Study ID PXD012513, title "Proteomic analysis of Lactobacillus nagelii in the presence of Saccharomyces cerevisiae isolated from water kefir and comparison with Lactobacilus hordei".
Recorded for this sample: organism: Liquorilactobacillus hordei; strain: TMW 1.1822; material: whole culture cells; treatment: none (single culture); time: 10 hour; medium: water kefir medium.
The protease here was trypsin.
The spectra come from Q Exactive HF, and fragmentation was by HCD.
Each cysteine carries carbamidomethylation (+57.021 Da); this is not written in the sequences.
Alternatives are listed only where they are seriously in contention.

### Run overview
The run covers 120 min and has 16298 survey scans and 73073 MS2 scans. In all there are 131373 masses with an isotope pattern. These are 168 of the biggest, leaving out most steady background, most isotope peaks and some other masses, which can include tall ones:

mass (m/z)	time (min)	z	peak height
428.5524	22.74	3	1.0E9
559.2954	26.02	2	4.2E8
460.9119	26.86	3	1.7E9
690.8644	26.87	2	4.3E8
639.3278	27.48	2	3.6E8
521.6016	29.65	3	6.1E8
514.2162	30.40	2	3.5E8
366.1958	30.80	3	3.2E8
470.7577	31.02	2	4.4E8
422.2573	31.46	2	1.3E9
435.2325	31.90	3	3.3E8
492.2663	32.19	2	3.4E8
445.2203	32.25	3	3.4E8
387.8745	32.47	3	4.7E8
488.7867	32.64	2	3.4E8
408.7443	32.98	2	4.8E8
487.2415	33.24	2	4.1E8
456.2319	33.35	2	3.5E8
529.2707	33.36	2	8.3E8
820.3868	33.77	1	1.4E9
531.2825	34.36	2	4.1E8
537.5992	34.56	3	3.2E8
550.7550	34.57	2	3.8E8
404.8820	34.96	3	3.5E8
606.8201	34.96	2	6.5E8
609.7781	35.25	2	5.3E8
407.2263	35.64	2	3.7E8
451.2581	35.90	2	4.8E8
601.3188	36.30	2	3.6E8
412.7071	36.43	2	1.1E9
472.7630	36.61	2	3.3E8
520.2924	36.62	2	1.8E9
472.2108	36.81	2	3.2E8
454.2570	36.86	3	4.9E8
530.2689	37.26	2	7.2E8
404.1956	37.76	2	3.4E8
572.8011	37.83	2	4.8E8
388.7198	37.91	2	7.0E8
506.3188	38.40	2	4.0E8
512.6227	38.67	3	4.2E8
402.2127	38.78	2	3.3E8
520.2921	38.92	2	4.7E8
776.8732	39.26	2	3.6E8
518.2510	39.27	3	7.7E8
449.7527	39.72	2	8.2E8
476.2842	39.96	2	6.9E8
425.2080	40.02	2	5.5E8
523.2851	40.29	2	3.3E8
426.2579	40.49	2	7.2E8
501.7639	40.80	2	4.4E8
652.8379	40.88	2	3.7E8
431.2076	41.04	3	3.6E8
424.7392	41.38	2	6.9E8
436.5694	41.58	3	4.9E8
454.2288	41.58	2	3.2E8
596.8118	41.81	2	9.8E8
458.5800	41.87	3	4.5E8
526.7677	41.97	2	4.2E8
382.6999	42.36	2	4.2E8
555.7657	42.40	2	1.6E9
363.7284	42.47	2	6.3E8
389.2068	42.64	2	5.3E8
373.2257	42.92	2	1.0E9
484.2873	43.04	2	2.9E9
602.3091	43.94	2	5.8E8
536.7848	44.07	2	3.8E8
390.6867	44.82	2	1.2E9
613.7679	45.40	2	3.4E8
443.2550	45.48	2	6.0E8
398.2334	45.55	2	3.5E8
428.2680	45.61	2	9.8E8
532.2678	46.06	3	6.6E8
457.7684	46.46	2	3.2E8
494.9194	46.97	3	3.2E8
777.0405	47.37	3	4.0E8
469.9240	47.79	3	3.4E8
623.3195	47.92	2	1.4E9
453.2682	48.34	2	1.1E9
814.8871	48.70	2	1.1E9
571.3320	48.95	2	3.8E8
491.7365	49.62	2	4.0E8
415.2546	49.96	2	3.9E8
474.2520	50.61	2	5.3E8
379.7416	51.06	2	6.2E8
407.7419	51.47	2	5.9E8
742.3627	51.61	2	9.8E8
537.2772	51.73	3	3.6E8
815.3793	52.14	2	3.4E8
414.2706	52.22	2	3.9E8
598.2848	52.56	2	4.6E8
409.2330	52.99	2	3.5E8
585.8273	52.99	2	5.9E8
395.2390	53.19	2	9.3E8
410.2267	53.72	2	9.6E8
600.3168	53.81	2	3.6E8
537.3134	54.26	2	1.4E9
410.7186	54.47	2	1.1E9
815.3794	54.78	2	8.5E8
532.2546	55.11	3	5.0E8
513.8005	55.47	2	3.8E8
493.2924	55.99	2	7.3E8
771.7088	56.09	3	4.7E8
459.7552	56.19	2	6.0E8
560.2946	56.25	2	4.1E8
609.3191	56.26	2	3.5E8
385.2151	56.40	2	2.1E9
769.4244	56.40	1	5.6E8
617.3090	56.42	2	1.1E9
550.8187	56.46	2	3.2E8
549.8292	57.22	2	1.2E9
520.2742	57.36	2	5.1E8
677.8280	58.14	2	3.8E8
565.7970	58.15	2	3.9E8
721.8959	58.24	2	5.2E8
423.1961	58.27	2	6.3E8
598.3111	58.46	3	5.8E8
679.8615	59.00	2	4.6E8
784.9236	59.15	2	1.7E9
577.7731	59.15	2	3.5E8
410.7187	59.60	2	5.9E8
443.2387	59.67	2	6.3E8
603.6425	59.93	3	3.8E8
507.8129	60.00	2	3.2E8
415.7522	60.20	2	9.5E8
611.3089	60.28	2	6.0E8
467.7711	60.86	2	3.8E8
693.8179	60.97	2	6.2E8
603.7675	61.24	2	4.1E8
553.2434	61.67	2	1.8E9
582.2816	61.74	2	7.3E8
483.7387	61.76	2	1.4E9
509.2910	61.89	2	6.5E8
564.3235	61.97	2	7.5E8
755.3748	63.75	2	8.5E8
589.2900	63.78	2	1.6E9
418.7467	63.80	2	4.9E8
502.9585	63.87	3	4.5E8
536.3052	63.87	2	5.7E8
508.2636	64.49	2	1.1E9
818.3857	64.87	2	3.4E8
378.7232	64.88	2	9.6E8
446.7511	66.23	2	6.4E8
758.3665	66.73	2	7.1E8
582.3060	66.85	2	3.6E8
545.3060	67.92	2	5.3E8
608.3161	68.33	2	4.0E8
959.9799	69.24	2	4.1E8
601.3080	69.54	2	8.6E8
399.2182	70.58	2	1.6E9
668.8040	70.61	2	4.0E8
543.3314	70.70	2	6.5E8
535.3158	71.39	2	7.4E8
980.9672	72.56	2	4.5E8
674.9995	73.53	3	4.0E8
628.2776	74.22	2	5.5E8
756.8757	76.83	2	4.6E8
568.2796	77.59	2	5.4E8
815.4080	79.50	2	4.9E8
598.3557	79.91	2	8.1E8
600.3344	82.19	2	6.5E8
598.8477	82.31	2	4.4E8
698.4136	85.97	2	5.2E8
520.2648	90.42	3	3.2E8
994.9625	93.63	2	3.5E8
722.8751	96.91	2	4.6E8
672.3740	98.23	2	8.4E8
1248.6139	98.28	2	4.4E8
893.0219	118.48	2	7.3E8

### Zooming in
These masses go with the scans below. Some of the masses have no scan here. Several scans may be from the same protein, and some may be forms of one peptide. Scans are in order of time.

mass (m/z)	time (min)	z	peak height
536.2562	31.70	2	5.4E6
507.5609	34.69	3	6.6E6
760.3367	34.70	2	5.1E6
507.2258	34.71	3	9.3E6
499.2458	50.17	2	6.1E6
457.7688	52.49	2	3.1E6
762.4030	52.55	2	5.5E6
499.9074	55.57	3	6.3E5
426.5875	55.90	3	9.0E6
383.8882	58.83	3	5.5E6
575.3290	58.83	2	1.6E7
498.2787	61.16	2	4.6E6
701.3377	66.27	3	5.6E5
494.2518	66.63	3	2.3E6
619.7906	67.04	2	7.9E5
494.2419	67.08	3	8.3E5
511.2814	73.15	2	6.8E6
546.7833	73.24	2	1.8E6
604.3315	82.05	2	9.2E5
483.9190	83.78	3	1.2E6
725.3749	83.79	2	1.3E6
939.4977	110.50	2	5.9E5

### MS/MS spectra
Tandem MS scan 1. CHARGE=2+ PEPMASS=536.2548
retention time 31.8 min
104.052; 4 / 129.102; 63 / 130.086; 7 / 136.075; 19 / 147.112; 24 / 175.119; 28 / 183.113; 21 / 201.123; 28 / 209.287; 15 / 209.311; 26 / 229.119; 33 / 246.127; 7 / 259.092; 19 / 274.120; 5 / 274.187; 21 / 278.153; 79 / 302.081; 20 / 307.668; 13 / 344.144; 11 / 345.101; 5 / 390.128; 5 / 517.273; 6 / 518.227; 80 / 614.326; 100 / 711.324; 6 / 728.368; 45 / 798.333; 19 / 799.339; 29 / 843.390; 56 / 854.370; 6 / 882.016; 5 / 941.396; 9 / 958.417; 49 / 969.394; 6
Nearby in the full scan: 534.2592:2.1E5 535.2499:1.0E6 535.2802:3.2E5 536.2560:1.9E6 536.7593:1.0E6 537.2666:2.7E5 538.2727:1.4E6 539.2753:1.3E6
ID: IDDNPNEVR 0.99
Source protein: Tetratricopeptide repeat protein (BSQ49_07395, A0A3Q8C9Q0, Liquorilactobacillus hordei)
Annotated peaks:
y5+: 614.33
y7+: 843.39
y8+: 958.42
y6+: 728.37
b2+: 229.12
y1+: 175.12
a2+: 201.12
y2+: 274.19
b7+: 798.33
y5++: 307.67
b3+: 344.14
y8-NH3+: 941.40
y4+: 517.27
int(DDN): 345.10

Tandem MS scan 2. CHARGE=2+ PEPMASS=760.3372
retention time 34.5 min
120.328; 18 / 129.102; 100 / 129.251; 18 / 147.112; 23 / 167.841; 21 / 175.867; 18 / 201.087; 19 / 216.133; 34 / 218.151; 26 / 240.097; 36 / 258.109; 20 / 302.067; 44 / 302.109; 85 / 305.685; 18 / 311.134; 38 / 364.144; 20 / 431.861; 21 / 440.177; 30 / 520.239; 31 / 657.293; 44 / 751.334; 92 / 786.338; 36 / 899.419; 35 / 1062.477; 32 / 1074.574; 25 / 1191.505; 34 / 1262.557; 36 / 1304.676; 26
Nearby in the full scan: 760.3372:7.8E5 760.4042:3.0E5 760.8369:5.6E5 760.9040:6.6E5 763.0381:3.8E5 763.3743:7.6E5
ID: EQAEYLEHSEER 0.99
Source protein: Endoribonuclease YbeY (ybeY, A0A3Q8CKC5, Liquorilactobacillus hordei)
Annotated peaks:
precursor-H2O++: 751.33
y5+: 657.29
b3-H2O+: 311.13
b2-H2O+: 240.10
y6+: 786.34
y10+: 1262.56
y7+: 899.42
y9+: 1191.51
y8+: 1062.48
y4+: 520.24
b4-H2O+: 440.18
b2+: 258.11
int(AE): 201.09

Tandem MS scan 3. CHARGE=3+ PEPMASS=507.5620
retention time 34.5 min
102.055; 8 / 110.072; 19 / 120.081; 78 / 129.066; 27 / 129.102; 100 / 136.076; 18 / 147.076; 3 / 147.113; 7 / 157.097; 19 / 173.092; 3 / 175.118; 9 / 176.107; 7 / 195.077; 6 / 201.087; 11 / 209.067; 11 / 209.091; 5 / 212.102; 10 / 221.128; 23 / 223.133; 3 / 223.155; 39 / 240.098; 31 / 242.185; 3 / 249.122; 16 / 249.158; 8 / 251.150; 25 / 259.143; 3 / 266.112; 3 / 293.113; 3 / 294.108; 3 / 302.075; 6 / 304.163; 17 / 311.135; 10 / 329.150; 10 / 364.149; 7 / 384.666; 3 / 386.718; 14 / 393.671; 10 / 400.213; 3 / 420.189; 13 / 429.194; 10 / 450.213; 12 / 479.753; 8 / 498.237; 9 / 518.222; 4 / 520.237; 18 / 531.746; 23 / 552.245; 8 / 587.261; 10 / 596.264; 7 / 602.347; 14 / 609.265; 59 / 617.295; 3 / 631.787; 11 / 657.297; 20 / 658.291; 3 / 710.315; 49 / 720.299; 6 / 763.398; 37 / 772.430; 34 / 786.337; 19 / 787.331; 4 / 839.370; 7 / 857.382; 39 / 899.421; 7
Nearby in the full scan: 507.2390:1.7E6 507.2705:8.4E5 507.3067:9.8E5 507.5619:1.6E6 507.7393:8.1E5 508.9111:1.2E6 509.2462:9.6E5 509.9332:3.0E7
ID: EQAEYLEHSEER as its M+1 isotope 0.99
Source protein: Endoribonuclease YbeY (ybeY, A0A3Q8CKC5, Liquorilactobacillus hordei)
Annotated peaks:
b2-H2O+: 240.10
y8++: 531.75
y5+: 657.30
immonium H: 110.07
y6+: 786.34
y4+: 520.24
immonium Y: 136.08
y2+: 304.16
y7++: 450.21
y10++: 631.79
y9-H2O++: 587.26
b3-H2O+: 311.14
b3+: 329.15
y6++: 393.67
y1+: 175.12
a1+: 102.06
int(AEY): 364.15
y7+: 899.42
y9++: 596.26
y6-H2O++: 384.67

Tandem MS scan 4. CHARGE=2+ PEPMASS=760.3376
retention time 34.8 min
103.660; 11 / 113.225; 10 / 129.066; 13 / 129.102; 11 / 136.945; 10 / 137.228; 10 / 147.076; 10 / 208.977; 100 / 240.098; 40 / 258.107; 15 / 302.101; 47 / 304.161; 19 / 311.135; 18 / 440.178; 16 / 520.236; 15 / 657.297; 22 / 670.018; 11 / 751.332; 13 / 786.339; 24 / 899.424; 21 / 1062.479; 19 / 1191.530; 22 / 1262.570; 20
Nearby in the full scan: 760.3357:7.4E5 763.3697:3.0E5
Same precursor as scan 2 and at about the same time. Shared peaks include that scan's b2+, y4+, y5+, y6+, y7+, y8+, y9+ and y10+.
ID: EQAEYLEHSEER 0.99
Source protein: Endoribonuclease YbeY (ybeY, A0A3Q8CKC5, Liquorilactobacillus hordei)
Annotated peaks:
b2-H2O+: 240.10
y6+: 786.34
y5+: 657.30
y9+: 1191.53
y7+: 899.42
y10+: 1262.57
y8+: 1062.48
y2+: 304.16
b3-H2O+: 311.14
b4-H2O+: 440.18
b2+: 258.11
y4+: 520.24
precursor-H2O++: 751.33

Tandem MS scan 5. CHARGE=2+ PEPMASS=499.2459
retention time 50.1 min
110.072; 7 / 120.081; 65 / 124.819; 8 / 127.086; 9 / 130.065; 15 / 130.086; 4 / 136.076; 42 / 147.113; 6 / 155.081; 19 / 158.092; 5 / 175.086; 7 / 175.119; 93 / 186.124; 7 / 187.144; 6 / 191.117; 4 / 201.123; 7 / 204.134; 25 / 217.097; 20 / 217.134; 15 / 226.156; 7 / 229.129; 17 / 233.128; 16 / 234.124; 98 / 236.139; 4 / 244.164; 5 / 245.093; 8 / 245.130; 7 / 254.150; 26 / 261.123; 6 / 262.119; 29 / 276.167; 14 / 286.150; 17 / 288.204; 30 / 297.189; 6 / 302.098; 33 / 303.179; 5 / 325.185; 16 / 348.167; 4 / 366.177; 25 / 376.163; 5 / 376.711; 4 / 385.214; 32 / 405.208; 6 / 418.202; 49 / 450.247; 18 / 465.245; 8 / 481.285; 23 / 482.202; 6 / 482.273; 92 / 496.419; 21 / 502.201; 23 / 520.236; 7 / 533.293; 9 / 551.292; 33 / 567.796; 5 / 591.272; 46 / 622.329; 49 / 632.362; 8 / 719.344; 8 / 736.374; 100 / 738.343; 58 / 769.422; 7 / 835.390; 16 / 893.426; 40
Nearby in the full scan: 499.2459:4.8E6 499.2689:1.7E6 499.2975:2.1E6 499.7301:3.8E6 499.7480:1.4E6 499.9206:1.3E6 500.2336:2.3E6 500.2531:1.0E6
ID: NFNATFQR 0.99
Source protein: Tetratricopeptide repeat protein (BSQ49_07395, A0A3Q8C9Q0, Liquorilactobacillus hordei)
Annotated peaks:
y6+: 736.37
a2+: 234.12
y1+: 175.12
immonium F: 120.08
y5+: 622.33
y4+: 551.29
b2+: 262.12
y3+: 450.25
y2-NH3+: 286.15
y4-H2O+: 533.29
y6-NH3+: 719.34
b2-NH3+: 245.09
y1-NH3+: 158.09
y2+: 303.18
b3+: 376.16
a3+: 348.17
Probably co-isolated: YPFADETR, 2+, precursor 499.73. Ions: b2+ 261.12, y2+ 276.17, y3+ 405.21, y4+ 520.24, y5+ 591.27, y6+ 738.34, y7+ 835.39

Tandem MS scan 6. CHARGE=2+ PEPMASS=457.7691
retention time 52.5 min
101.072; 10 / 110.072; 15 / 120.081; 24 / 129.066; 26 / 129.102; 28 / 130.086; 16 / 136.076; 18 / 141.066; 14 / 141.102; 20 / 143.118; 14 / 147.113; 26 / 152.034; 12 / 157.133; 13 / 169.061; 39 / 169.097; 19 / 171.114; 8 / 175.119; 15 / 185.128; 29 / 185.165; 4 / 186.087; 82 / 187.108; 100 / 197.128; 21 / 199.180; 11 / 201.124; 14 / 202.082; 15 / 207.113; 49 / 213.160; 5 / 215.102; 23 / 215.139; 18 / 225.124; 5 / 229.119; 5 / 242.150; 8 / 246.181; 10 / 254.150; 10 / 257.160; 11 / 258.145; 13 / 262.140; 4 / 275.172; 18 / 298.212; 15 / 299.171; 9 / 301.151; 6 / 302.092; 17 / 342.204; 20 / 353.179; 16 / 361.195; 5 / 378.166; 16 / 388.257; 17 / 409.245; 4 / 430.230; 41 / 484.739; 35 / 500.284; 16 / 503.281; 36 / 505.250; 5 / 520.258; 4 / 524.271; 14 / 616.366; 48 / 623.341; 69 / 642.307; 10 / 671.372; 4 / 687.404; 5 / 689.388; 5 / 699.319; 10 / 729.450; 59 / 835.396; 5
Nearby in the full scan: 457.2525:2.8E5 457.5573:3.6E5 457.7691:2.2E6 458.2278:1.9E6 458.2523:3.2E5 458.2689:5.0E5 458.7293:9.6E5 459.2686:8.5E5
ID: GQIIDIQK 0.99
Source protein: Tetratricopeptide repeat protein (BSQ49_07395, A0A3Q8C9Q0, Liquorilactobacillus hordei)
Annotated peaks:
b2+: 186.09
b6-NH3+: 623.34
y6+: 729.45
y5+: 616.37
b2-NH3+: 169.06
y4+: 503.28
y1-H2O+: 129.10
y1+: 147.11
int(IID): 342.20
y2+: 275.17
y3+: 388.26
y1-NH3+: 130.09
y2-NH3+: 258.15
y2-H2O+: 257.16
immonium Q: 101.07
b3+: 299.17

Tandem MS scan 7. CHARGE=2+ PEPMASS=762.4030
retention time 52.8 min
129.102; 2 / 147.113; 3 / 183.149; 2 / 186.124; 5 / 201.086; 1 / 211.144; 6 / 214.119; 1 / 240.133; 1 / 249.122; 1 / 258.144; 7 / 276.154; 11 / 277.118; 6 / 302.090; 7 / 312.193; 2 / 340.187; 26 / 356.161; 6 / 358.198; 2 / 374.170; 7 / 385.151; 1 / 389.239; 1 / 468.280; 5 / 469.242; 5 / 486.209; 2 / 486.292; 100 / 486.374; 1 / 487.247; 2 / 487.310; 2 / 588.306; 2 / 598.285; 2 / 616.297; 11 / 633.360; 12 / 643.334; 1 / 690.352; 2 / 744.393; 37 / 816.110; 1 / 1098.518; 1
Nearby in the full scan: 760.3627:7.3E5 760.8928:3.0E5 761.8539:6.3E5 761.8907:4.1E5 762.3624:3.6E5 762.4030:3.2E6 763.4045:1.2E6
ID: ESLLSLHKENPEK 0.45; alternatively GRSAIASAAYRSGEK 0.05
Source protein: Uncharacterized protein YGR111W (YGR111W, P53265, Saccharomyces cerevisiae), if the peptide is right
Annotated peaks, taking the likeliest candidate:
y6+: 744.39
y5+: 616.30
y2+: 276.15
y2-H2O+: 258.14
y4-H2O+: 469.24
y1+: 147.11
y1-H2O+: 129.10
y5-H2O+: 598.29
y4+: 487.25

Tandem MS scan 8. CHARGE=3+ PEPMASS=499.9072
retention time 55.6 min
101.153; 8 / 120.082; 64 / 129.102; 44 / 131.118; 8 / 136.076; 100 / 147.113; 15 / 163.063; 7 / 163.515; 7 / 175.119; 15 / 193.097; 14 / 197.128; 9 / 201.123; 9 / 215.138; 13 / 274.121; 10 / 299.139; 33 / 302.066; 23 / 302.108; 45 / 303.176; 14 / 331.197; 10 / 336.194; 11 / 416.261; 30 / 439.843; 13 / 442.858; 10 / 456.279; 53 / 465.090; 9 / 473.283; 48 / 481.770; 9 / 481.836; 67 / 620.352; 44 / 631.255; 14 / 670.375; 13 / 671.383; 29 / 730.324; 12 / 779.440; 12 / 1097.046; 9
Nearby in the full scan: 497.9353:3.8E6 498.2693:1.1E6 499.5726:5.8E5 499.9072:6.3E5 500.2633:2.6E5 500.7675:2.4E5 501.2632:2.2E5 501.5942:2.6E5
ID: KEDEEVM[+15.9949]FGLQR as its M+1 isotope 0.99
Source protein: Endoribonuclease YbeY (ybeY, A0A3Q8CKC5, Liquorilactobacillus hordei)
Annotated peaks:
immonium F: 120.08
y4+: 473.28
y5+: 620.35
y3+: 416.26
y1+: 175.12
b5+: 631.26
y2+: 303.18
b6+: 730.32

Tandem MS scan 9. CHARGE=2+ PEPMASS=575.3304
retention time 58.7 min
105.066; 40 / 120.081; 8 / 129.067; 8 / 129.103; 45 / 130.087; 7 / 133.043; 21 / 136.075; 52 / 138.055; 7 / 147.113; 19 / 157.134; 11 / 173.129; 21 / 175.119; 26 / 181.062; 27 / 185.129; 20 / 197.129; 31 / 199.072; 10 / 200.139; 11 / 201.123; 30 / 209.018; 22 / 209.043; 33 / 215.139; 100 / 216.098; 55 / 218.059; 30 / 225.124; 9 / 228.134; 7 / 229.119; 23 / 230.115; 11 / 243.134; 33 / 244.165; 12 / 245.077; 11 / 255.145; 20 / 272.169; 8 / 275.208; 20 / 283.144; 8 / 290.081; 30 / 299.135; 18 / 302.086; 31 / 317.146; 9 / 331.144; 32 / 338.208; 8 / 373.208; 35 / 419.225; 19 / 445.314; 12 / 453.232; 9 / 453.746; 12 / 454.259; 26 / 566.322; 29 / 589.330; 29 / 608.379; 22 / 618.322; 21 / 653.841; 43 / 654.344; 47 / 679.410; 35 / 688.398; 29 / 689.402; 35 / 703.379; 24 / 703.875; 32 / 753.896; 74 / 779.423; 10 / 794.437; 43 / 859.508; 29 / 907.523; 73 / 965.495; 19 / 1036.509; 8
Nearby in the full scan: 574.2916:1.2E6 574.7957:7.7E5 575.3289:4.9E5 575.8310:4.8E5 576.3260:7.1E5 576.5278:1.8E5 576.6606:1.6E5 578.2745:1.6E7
ID: EILDAYGLKK 0.99
Source protein: Endoribonuclease YbeY (ybeY, A0A3Q8CKC5, Liquorilactobacillus hordei)
Annotated peaks:
a2+: 215.14
y8+: 907.52
immonium Y: 136.08
y1-H2O+: 129.10
y7+: 794.44
y6+: 679.41
b2+: 243.13
precursor-H2O++: 566.32
y8++: 454.26
y5+: 608.38
y2+: 275.21
y1+: 147.11
y4+: 445.31
b4-H2O+: 453.23
b2-H2O+: 225.12
b3-H2O+: 338.21
y1-NH3+: 130.09

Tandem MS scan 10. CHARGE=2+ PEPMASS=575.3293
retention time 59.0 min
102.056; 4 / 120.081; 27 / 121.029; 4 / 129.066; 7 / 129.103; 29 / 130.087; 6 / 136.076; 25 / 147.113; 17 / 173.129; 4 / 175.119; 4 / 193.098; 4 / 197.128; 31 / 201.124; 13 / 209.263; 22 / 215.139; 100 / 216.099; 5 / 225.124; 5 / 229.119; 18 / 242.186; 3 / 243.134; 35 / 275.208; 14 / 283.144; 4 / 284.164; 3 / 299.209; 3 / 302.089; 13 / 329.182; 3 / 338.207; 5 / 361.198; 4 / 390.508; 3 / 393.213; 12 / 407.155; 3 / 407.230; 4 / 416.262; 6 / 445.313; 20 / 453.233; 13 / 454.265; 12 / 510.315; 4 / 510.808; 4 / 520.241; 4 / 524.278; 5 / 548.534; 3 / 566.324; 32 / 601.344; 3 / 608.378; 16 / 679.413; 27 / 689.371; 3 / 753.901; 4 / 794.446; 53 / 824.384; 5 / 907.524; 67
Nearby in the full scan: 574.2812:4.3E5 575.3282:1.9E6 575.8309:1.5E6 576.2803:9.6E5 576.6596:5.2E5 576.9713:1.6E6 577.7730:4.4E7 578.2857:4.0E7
Same precursor as scan 9 and at about the same time. Recurring here: scan 9's y1+, y2+, y4+, y5+, y6+, y7+, y8+ and y8++.
ID: EILDAYGLKK 0.99
Source protein: Endoribonuclease YbeY (ybeY, A0A3Q8CKC5, Liquorilactobacillus hordei)
Annotated peaks:
a2+: 215.14
y8+: 907.52
y7+: 794.45
b2+: 243.13
precursor-H2O++: 566.32
y1-H2O+: 129.10
y6+: 679.41
immonium Y: 136.08
y4+: 445.31
int(LD): 229.12
y1+: 147.11
y5+: 608.38
y2+: 275.21
int(LD-CO): 201.12
b4-H2O+: 453.23
y8++: 454.27
y1-NH3+: 130.09
b2-H2O+: 225.12
b3-H2O+: 338.21
y9++: 510.81
a1+: 102.06
int(GLK): 299.21
int(LK): 242.19
int(DAYG): 407.16

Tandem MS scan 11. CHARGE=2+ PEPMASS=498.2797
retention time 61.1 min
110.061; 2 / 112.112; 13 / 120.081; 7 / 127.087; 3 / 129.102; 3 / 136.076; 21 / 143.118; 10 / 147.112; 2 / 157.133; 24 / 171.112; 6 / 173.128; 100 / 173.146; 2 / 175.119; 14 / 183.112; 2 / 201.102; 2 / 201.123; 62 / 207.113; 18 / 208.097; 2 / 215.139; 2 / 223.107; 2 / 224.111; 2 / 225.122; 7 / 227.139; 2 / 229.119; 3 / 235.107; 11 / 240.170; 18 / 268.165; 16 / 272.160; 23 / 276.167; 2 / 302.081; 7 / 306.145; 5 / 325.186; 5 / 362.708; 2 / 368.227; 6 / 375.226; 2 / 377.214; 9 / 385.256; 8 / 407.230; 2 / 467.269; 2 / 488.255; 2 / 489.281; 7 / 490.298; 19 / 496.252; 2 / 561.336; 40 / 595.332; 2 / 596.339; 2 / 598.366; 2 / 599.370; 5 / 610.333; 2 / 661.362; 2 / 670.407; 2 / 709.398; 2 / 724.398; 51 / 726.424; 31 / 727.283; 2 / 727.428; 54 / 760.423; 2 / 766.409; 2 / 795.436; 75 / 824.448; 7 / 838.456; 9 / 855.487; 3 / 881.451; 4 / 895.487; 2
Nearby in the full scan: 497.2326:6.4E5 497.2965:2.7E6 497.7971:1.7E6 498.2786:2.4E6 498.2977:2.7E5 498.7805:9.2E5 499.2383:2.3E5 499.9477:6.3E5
ID: SLAYALTTR 0.99
Source protein: Tetratricopeptide repeat protein (BSQ49_07395, A0A3Q8C9Q0, Liquorilactobacillus hordei)
Annotated peaks:
a2+: 173.13
y7+: 795.44
b2+: 201.12
y6+: 724.40
y5+: 561.34
b3+: 272.16
immonium Y: 136.08
y4+: 490.30
int(AY-CO): 207.11
y1+: 175.12
int(AY): 235.11
y3+: 377.21
int(AYA): 306.15
b2-H2O+: 183.11
b5-H2O+: 488.26
y2+: 276.17
int(LT): 215.14

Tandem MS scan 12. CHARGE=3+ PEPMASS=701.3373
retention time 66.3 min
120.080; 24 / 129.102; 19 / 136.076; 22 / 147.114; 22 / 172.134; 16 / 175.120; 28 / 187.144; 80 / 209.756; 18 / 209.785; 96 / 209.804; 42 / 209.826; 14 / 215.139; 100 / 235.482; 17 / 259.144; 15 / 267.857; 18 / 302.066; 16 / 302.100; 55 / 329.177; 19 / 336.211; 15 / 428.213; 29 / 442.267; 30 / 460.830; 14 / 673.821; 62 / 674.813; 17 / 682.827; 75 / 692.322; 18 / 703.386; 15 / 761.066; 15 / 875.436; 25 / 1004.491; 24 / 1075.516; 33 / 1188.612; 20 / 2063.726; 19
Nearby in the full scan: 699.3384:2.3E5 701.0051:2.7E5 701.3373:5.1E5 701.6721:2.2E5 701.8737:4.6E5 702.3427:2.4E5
ID: no peptide assigned

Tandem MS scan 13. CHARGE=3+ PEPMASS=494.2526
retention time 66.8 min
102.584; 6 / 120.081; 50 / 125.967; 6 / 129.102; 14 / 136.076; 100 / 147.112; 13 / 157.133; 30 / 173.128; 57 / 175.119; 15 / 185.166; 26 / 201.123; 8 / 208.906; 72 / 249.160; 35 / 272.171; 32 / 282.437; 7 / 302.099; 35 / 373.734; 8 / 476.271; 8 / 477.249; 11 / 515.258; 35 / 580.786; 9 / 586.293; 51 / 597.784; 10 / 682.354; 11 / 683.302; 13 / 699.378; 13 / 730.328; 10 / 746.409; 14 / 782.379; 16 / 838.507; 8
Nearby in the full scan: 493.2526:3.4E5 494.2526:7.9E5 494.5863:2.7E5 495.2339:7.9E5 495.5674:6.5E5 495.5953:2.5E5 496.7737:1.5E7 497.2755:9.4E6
ID: KYFDEVLANEPR 0.99
Source protein: Tetratricopeptide repeat protein (BSQ49_07395, A0A3Q8C9Q0, Liquorilactobacillus hordei)
Annotated peaks:
immonium Y: 136.08
y5+: 586.29
immonium F: 120.08
y4+: 515.26
y2+: 272.17
b6+: 782.38
y1+: 175.12
y6+: 699.38
b5+: 683.30
y6-NH3+: 682.35

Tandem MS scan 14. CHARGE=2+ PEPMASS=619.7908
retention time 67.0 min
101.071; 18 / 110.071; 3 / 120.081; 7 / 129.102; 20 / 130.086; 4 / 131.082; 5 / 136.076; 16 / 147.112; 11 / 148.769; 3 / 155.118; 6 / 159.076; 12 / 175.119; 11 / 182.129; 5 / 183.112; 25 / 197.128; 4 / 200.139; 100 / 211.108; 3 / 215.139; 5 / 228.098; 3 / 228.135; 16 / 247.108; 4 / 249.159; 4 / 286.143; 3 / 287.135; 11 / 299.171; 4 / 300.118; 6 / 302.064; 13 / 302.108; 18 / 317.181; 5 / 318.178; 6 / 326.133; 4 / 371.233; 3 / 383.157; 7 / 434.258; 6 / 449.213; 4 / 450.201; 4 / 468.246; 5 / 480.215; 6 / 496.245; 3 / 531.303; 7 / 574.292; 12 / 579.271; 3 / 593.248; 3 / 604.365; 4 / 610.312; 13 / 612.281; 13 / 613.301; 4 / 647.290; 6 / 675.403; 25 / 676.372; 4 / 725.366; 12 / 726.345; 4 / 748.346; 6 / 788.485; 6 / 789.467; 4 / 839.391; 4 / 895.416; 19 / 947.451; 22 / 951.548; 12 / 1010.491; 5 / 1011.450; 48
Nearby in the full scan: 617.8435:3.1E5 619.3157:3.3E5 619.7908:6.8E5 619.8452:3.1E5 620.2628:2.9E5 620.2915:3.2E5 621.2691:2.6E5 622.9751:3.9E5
ID: NIGDIM[+15.9949]VSMDK 0.95
Source protein: Endoribonuclease YbeY (ybeY, A0A3Q8CKC5, Liquorilactobacillus hordei)
Annotated peaks:
a2+: 200.14
y9+: 1011.45
y9-CH4SO+: 947.45
y1-H2O+: 129.10
b2+: 228.14
y1+: 147.11
b4-NH3+: 383.16
y4+: 480.22
y1-NH3+: 130.09
y7+: 839.39
y5+: 579.27
b2-NH3+: 211.11
b5-NH3+: 496.25
Probably co-isolated: SAQYIAAVSSIK, 2+, precursor 619.34. Ions: b2+ 159.08, b3+ 287.14, y4+ 434.26, b4+ 450.20, y6+ 604.37, y7+ 675.40, y8+ 788.49, y9+ 951.55

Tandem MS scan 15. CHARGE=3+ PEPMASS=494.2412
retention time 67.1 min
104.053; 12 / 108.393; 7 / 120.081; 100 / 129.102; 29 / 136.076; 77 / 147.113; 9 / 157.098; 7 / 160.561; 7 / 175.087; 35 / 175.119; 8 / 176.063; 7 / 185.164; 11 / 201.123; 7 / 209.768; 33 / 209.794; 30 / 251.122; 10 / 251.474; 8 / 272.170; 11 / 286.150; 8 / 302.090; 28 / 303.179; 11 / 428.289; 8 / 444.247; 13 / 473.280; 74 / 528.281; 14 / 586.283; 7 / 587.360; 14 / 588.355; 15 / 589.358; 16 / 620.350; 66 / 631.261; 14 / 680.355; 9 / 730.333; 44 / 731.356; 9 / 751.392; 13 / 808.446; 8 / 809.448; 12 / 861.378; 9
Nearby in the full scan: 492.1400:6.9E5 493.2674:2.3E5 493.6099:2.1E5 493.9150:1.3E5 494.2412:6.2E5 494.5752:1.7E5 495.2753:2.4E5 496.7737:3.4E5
ID: KEDEEVMFGLQR 0.99
Source protein: Endoribonuclease YbeY (ybeY, A0A3Q8CKC5, Liquorilactobacillus hordei)
Annotated peaks:
immonium F: 120.08
y4+: 473.28
y5+: 620.35
b6+: 730.33
b5+: 631.26
y6+: 751.39
immonium M: 104.05
y2+: 303.18
b7+: 861.38
y2-NH3+: 286.15
y1+: 175.12

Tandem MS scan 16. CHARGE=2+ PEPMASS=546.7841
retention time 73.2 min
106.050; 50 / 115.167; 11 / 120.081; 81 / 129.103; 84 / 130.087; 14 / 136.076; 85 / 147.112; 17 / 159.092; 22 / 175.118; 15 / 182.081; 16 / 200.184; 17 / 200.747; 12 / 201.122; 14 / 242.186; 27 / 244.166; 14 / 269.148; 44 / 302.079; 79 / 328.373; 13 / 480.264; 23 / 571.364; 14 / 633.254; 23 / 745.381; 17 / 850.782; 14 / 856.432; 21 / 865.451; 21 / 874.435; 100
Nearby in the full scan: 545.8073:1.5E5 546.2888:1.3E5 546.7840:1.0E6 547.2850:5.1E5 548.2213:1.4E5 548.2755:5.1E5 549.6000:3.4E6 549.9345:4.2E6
ID: none found

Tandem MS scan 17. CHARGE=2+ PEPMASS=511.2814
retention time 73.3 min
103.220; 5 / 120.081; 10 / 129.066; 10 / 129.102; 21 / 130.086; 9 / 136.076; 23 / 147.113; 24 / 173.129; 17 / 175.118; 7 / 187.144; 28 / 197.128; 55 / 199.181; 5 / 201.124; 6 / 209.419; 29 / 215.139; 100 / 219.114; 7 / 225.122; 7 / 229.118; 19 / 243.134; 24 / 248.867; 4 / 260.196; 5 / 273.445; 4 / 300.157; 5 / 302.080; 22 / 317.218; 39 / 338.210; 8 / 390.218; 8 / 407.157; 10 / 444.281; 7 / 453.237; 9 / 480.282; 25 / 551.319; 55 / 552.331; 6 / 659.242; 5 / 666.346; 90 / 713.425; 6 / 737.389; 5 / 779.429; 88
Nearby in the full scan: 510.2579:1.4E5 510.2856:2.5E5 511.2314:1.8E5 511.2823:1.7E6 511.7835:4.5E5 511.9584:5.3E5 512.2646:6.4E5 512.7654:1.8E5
Compared with scan 10, the neutral mass is about 128.10 Da lighter. Recurring here: that scan's b2+ and y1+. Moved by the same mass: scan 10's y4+ to 317.22 (y3+ here), y5+ to 480.28 (y4+ here), y6+ to 551.32 (y5+ here), y7+ to 666.35 (y6+ here), y8+ to 779.43 (y7+ here).
ID: EILDAYGLK 0.99
Source protein: Endoribonuclease YbeY (ybeY, A0A3Q8CKC5, Liquorilactobacillus hordei)
Annotated peaks:
a2+: 215.14
y6+: 666.35
y7+: 779.43
y5+: 551.32
y3+: 317.22
y4+: 480.28
b2+: 243.13
y1+: 147.11
immonium Y: 136.08
y1-H2O+: 129.10
int(LD): 229.12
int(DAYG): 407.16
b4-H2O+: 453.24
y1-NH3+: 130.09
b3-H2O+: 338.21
y7++: 390.22
b2-H2O+: 225.12
int(LD-CO): 201.12
y2+: 260.20
int(LDA): 300.16

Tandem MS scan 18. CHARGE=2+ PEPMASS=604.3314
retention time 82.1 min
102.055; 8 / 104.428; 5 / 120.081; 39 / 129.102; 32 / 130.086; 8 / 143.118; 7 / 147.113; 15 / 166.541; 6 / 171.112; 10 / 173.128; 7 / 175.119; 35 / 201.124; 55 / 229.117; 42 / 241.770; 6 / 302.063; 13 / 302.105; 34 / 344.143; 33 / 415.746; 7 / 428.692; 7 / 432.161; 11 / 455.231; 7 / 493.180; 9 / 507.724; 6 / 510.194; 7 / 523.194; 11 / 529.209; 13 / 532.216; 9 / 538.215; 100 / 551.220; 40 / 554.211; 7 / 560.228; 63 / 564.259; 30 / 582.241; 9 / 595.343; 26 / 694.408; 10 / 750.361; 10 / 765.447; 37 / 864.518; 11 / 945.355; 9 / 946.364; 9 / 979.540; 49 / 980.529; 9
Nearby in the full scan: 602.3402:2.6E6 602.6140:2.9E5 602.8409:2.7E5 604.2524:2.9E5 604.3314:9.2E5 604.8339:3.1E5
ID: VEDVAVFSLTK 0.99
Source protein: PTS sugar transporter subunit IIA (BSQ49_00120, A0A3S6QMA8, Liquorilactobacillus hordei)
Annotated peaks:
a2+: 201.12
y9+: 979.54
b2+: 229.12
immonium F: 120.08
y7+: 765.45
b3+: 344.14
y1-H2O+: 129.10
y5+: 595.34
y1+: 147.11
y8+: 864.52
y6+: 694.41
y1-NH3+: 130.09
immonium E: 102.06

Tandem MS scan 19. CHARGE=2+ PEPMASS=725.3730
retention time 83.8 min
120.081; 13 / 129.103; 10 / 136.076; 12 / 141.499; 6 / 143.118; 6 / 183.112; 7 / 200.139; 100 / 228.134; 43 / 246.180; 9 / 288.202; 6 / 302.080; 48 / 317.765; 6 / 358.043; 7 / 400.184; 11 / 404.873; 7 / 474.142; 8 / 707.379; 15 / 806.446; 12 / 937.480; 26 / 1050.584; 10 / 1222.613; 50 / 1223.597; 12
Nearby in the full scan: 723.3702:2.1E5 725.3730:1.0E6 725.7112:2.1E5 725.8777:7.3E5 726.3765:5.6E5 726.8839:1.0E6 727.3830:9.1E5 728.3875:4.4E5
ID: NIGDIMVSMDKVK 0.99
Source protein: Endoribonuclease YbeY (ybeY, A0A3Q8CKC5, Liquorilactobacillus hordei)
Annotated peaks:
a2+: 200.14
y11+: 1222.61
b2+: 228.13
y8+: 937.48
y6+: 707.38
y7+: 806.45
b4+: 400.18
y9+: 1050.58
y1-H2O+: 129.10
y2+: 246.18

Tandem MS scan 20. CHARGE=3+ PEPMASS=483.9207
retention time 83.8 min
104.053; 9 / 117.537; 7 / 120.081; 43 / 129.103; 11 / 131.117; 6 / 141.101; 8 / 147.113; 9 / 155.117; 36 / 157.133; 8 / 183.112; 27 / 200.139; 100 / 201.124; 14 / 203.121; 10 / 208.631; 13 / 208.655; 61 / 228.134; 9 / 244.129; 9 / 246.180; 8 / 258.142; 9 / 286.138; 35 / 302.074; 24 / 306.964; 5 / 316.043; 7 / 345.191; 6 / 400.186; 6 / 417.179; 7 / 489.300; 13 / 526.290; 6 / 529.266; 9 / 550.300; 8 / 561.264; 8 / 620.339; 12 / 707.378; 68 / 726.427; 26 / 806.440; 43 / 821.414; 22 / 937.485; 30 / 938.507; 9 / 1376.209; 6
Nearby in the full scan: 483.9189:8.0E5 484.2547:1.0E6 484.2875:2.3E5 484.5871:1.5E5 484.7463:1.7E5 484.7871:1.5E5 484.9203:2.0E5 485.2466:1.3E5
Same neutral mass as scan 19, at another charge and at about the same time. Shared peaks include scan 19's b2+, b4+, y2+, y6+, y7+ and y8+.
ID: NIGDIMVSMDKVK 0.99
Source protein: Endoribonuclease YbeY (ybeY, A0A3Q8CKC5, Liquorilactobacillus hordei)
Annotated peaks:
a2+: 200.14
y6+: 707.38
y7+: 806.44
int(IGD): 286.14
y8+: 937.49
y4+: 489.30
y5+: 620.34
y1-H2O+: 129.10
b2+: 228.13
int(DK): 244.13
y1+: 147.11
immonium M: 104.05
y2+: 246.18
int(GDIM): 417.18
y6-H2O++: 345.19
b4+: 400.19

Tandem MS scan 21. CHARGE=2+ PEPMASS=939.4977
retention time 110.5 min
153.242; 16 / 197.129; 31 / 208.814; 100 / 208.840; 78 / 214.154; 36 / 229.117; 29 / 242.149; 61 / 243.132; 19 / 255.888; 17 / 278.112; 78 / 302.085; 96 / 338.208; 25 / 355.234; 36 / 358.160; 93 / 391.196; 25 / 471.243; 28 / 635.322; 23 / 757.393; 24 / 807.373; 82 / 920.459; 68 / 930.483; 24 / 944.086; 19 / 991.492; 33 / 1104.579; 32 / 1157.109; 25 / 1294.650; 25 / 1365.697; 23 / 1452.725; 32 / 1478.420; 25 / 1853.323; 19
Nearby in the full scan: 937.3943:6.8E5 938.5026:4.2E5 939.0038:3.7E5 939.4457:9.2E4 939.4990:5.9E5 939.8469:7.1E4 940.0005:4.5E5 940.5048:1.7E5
ID: QLIASNFLALGDFQNAR 0.99
Source protein: Tetratricopeptide repeat protein (BSQ49_07395, A0A3Q8C9Q0, Liquorilactobacillus hordei)
Annotated peaks:
y7+: 807.37
y8+: 920.46
b2+: 242.15
a2+: 214.15
b3+: 355.23
y9+: 991.49
y10+: 1104.58
y13+: 1452.73
b3-NH3+: 338.21
precursor-H2O++: 930.48
b7-NH3+: 757.39
y5+: 635.32
y12+: 1365.70

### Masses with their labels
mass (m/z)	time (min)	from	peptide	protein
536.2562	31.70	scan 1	IDDNPNEVR	Tetratricopeptide repeat protein (A0A3Q8C9Q0)
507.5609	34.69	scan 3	EQAEYLEHSEER as its M+1 isotope	ybeY
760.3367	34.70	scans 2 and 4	EQAEYLEHSEER	ybeY
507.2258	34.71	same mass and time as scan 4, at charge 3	EQAEYLEHSEER	ybeY
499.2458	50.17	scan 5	NFNATFQR	Tetratricopeptide repeat protein (A0A3Q8C9Q0)
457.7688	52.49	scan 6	GQIIDIQK	Tetratricopeptide repeat protein (A0A3Q8C9Q0)
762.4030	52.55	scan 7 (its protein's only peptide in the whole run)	ESLLSLHKENPEK (only a guess)	YGR111W, if the peptide is right (rests on one peptide)
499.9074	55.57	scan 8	KEDEEVM[+15.9949]FGLQR as its M+1 isotope	ybeY
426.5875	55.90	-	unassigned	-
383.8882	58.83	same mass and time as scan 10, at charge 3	EILDAYGLKK	ybeY
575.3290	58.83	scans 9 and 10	EILDAYGLKK	ybeY
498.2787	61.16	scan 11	SLAYALTTR	Tetratricopeptide repeat protein (A0A3Q8C9Q0)
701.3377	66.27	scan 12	unassigned	-
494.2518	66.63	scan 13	KYFDEVLANEPR	Tetratricopeptide repeat protein (A0A3Q8C9Q0)
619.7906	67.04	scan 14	NIGDIM[+15.9949]VSMDK	ybeY
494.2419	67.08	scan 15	KEDEEVMFGLQR	ybeY
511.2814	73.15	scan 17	EILDAYGLK	ybeY
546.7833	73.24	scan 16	unassigned	-
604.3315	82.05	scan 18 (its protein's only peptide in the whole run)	VEDVAVFSLTK	PTS sugar transporter subunit IIA (A0A3S6QMA8) (rests on one peptide)
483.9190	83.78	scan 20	NIGDIMVSMDKVK	ybeY
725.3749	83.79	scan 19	NIGDIMVSMDKVK	ybeY
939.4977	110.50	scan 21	QLIASNFLALGDFQNAR	Tetratricopeptide repeat protein (A0A3Q8C9Q0)

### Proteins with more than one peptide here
- Scans 1, 5, 6, 11, 13 and 21: 6 peptides of Tetratricopeptide repeat protein (BSQ49_07395, A0A3Q8C9Q0, Liquorilactobacillus hordei). These scans cover residues 21-29, 117-125, 131-167 and 200-207 of its 215 residues.
- Scans 2, 3, 4, 8, 9, 10, 14, 15, 17, 19 and 20: 6 peptides of Endoribonuclease YbeY (ybeY, A0A3Q8CKC5, Liquorilactobacillus hordei). These scans cover residues 93-117 and 138-159 of its 159 residues.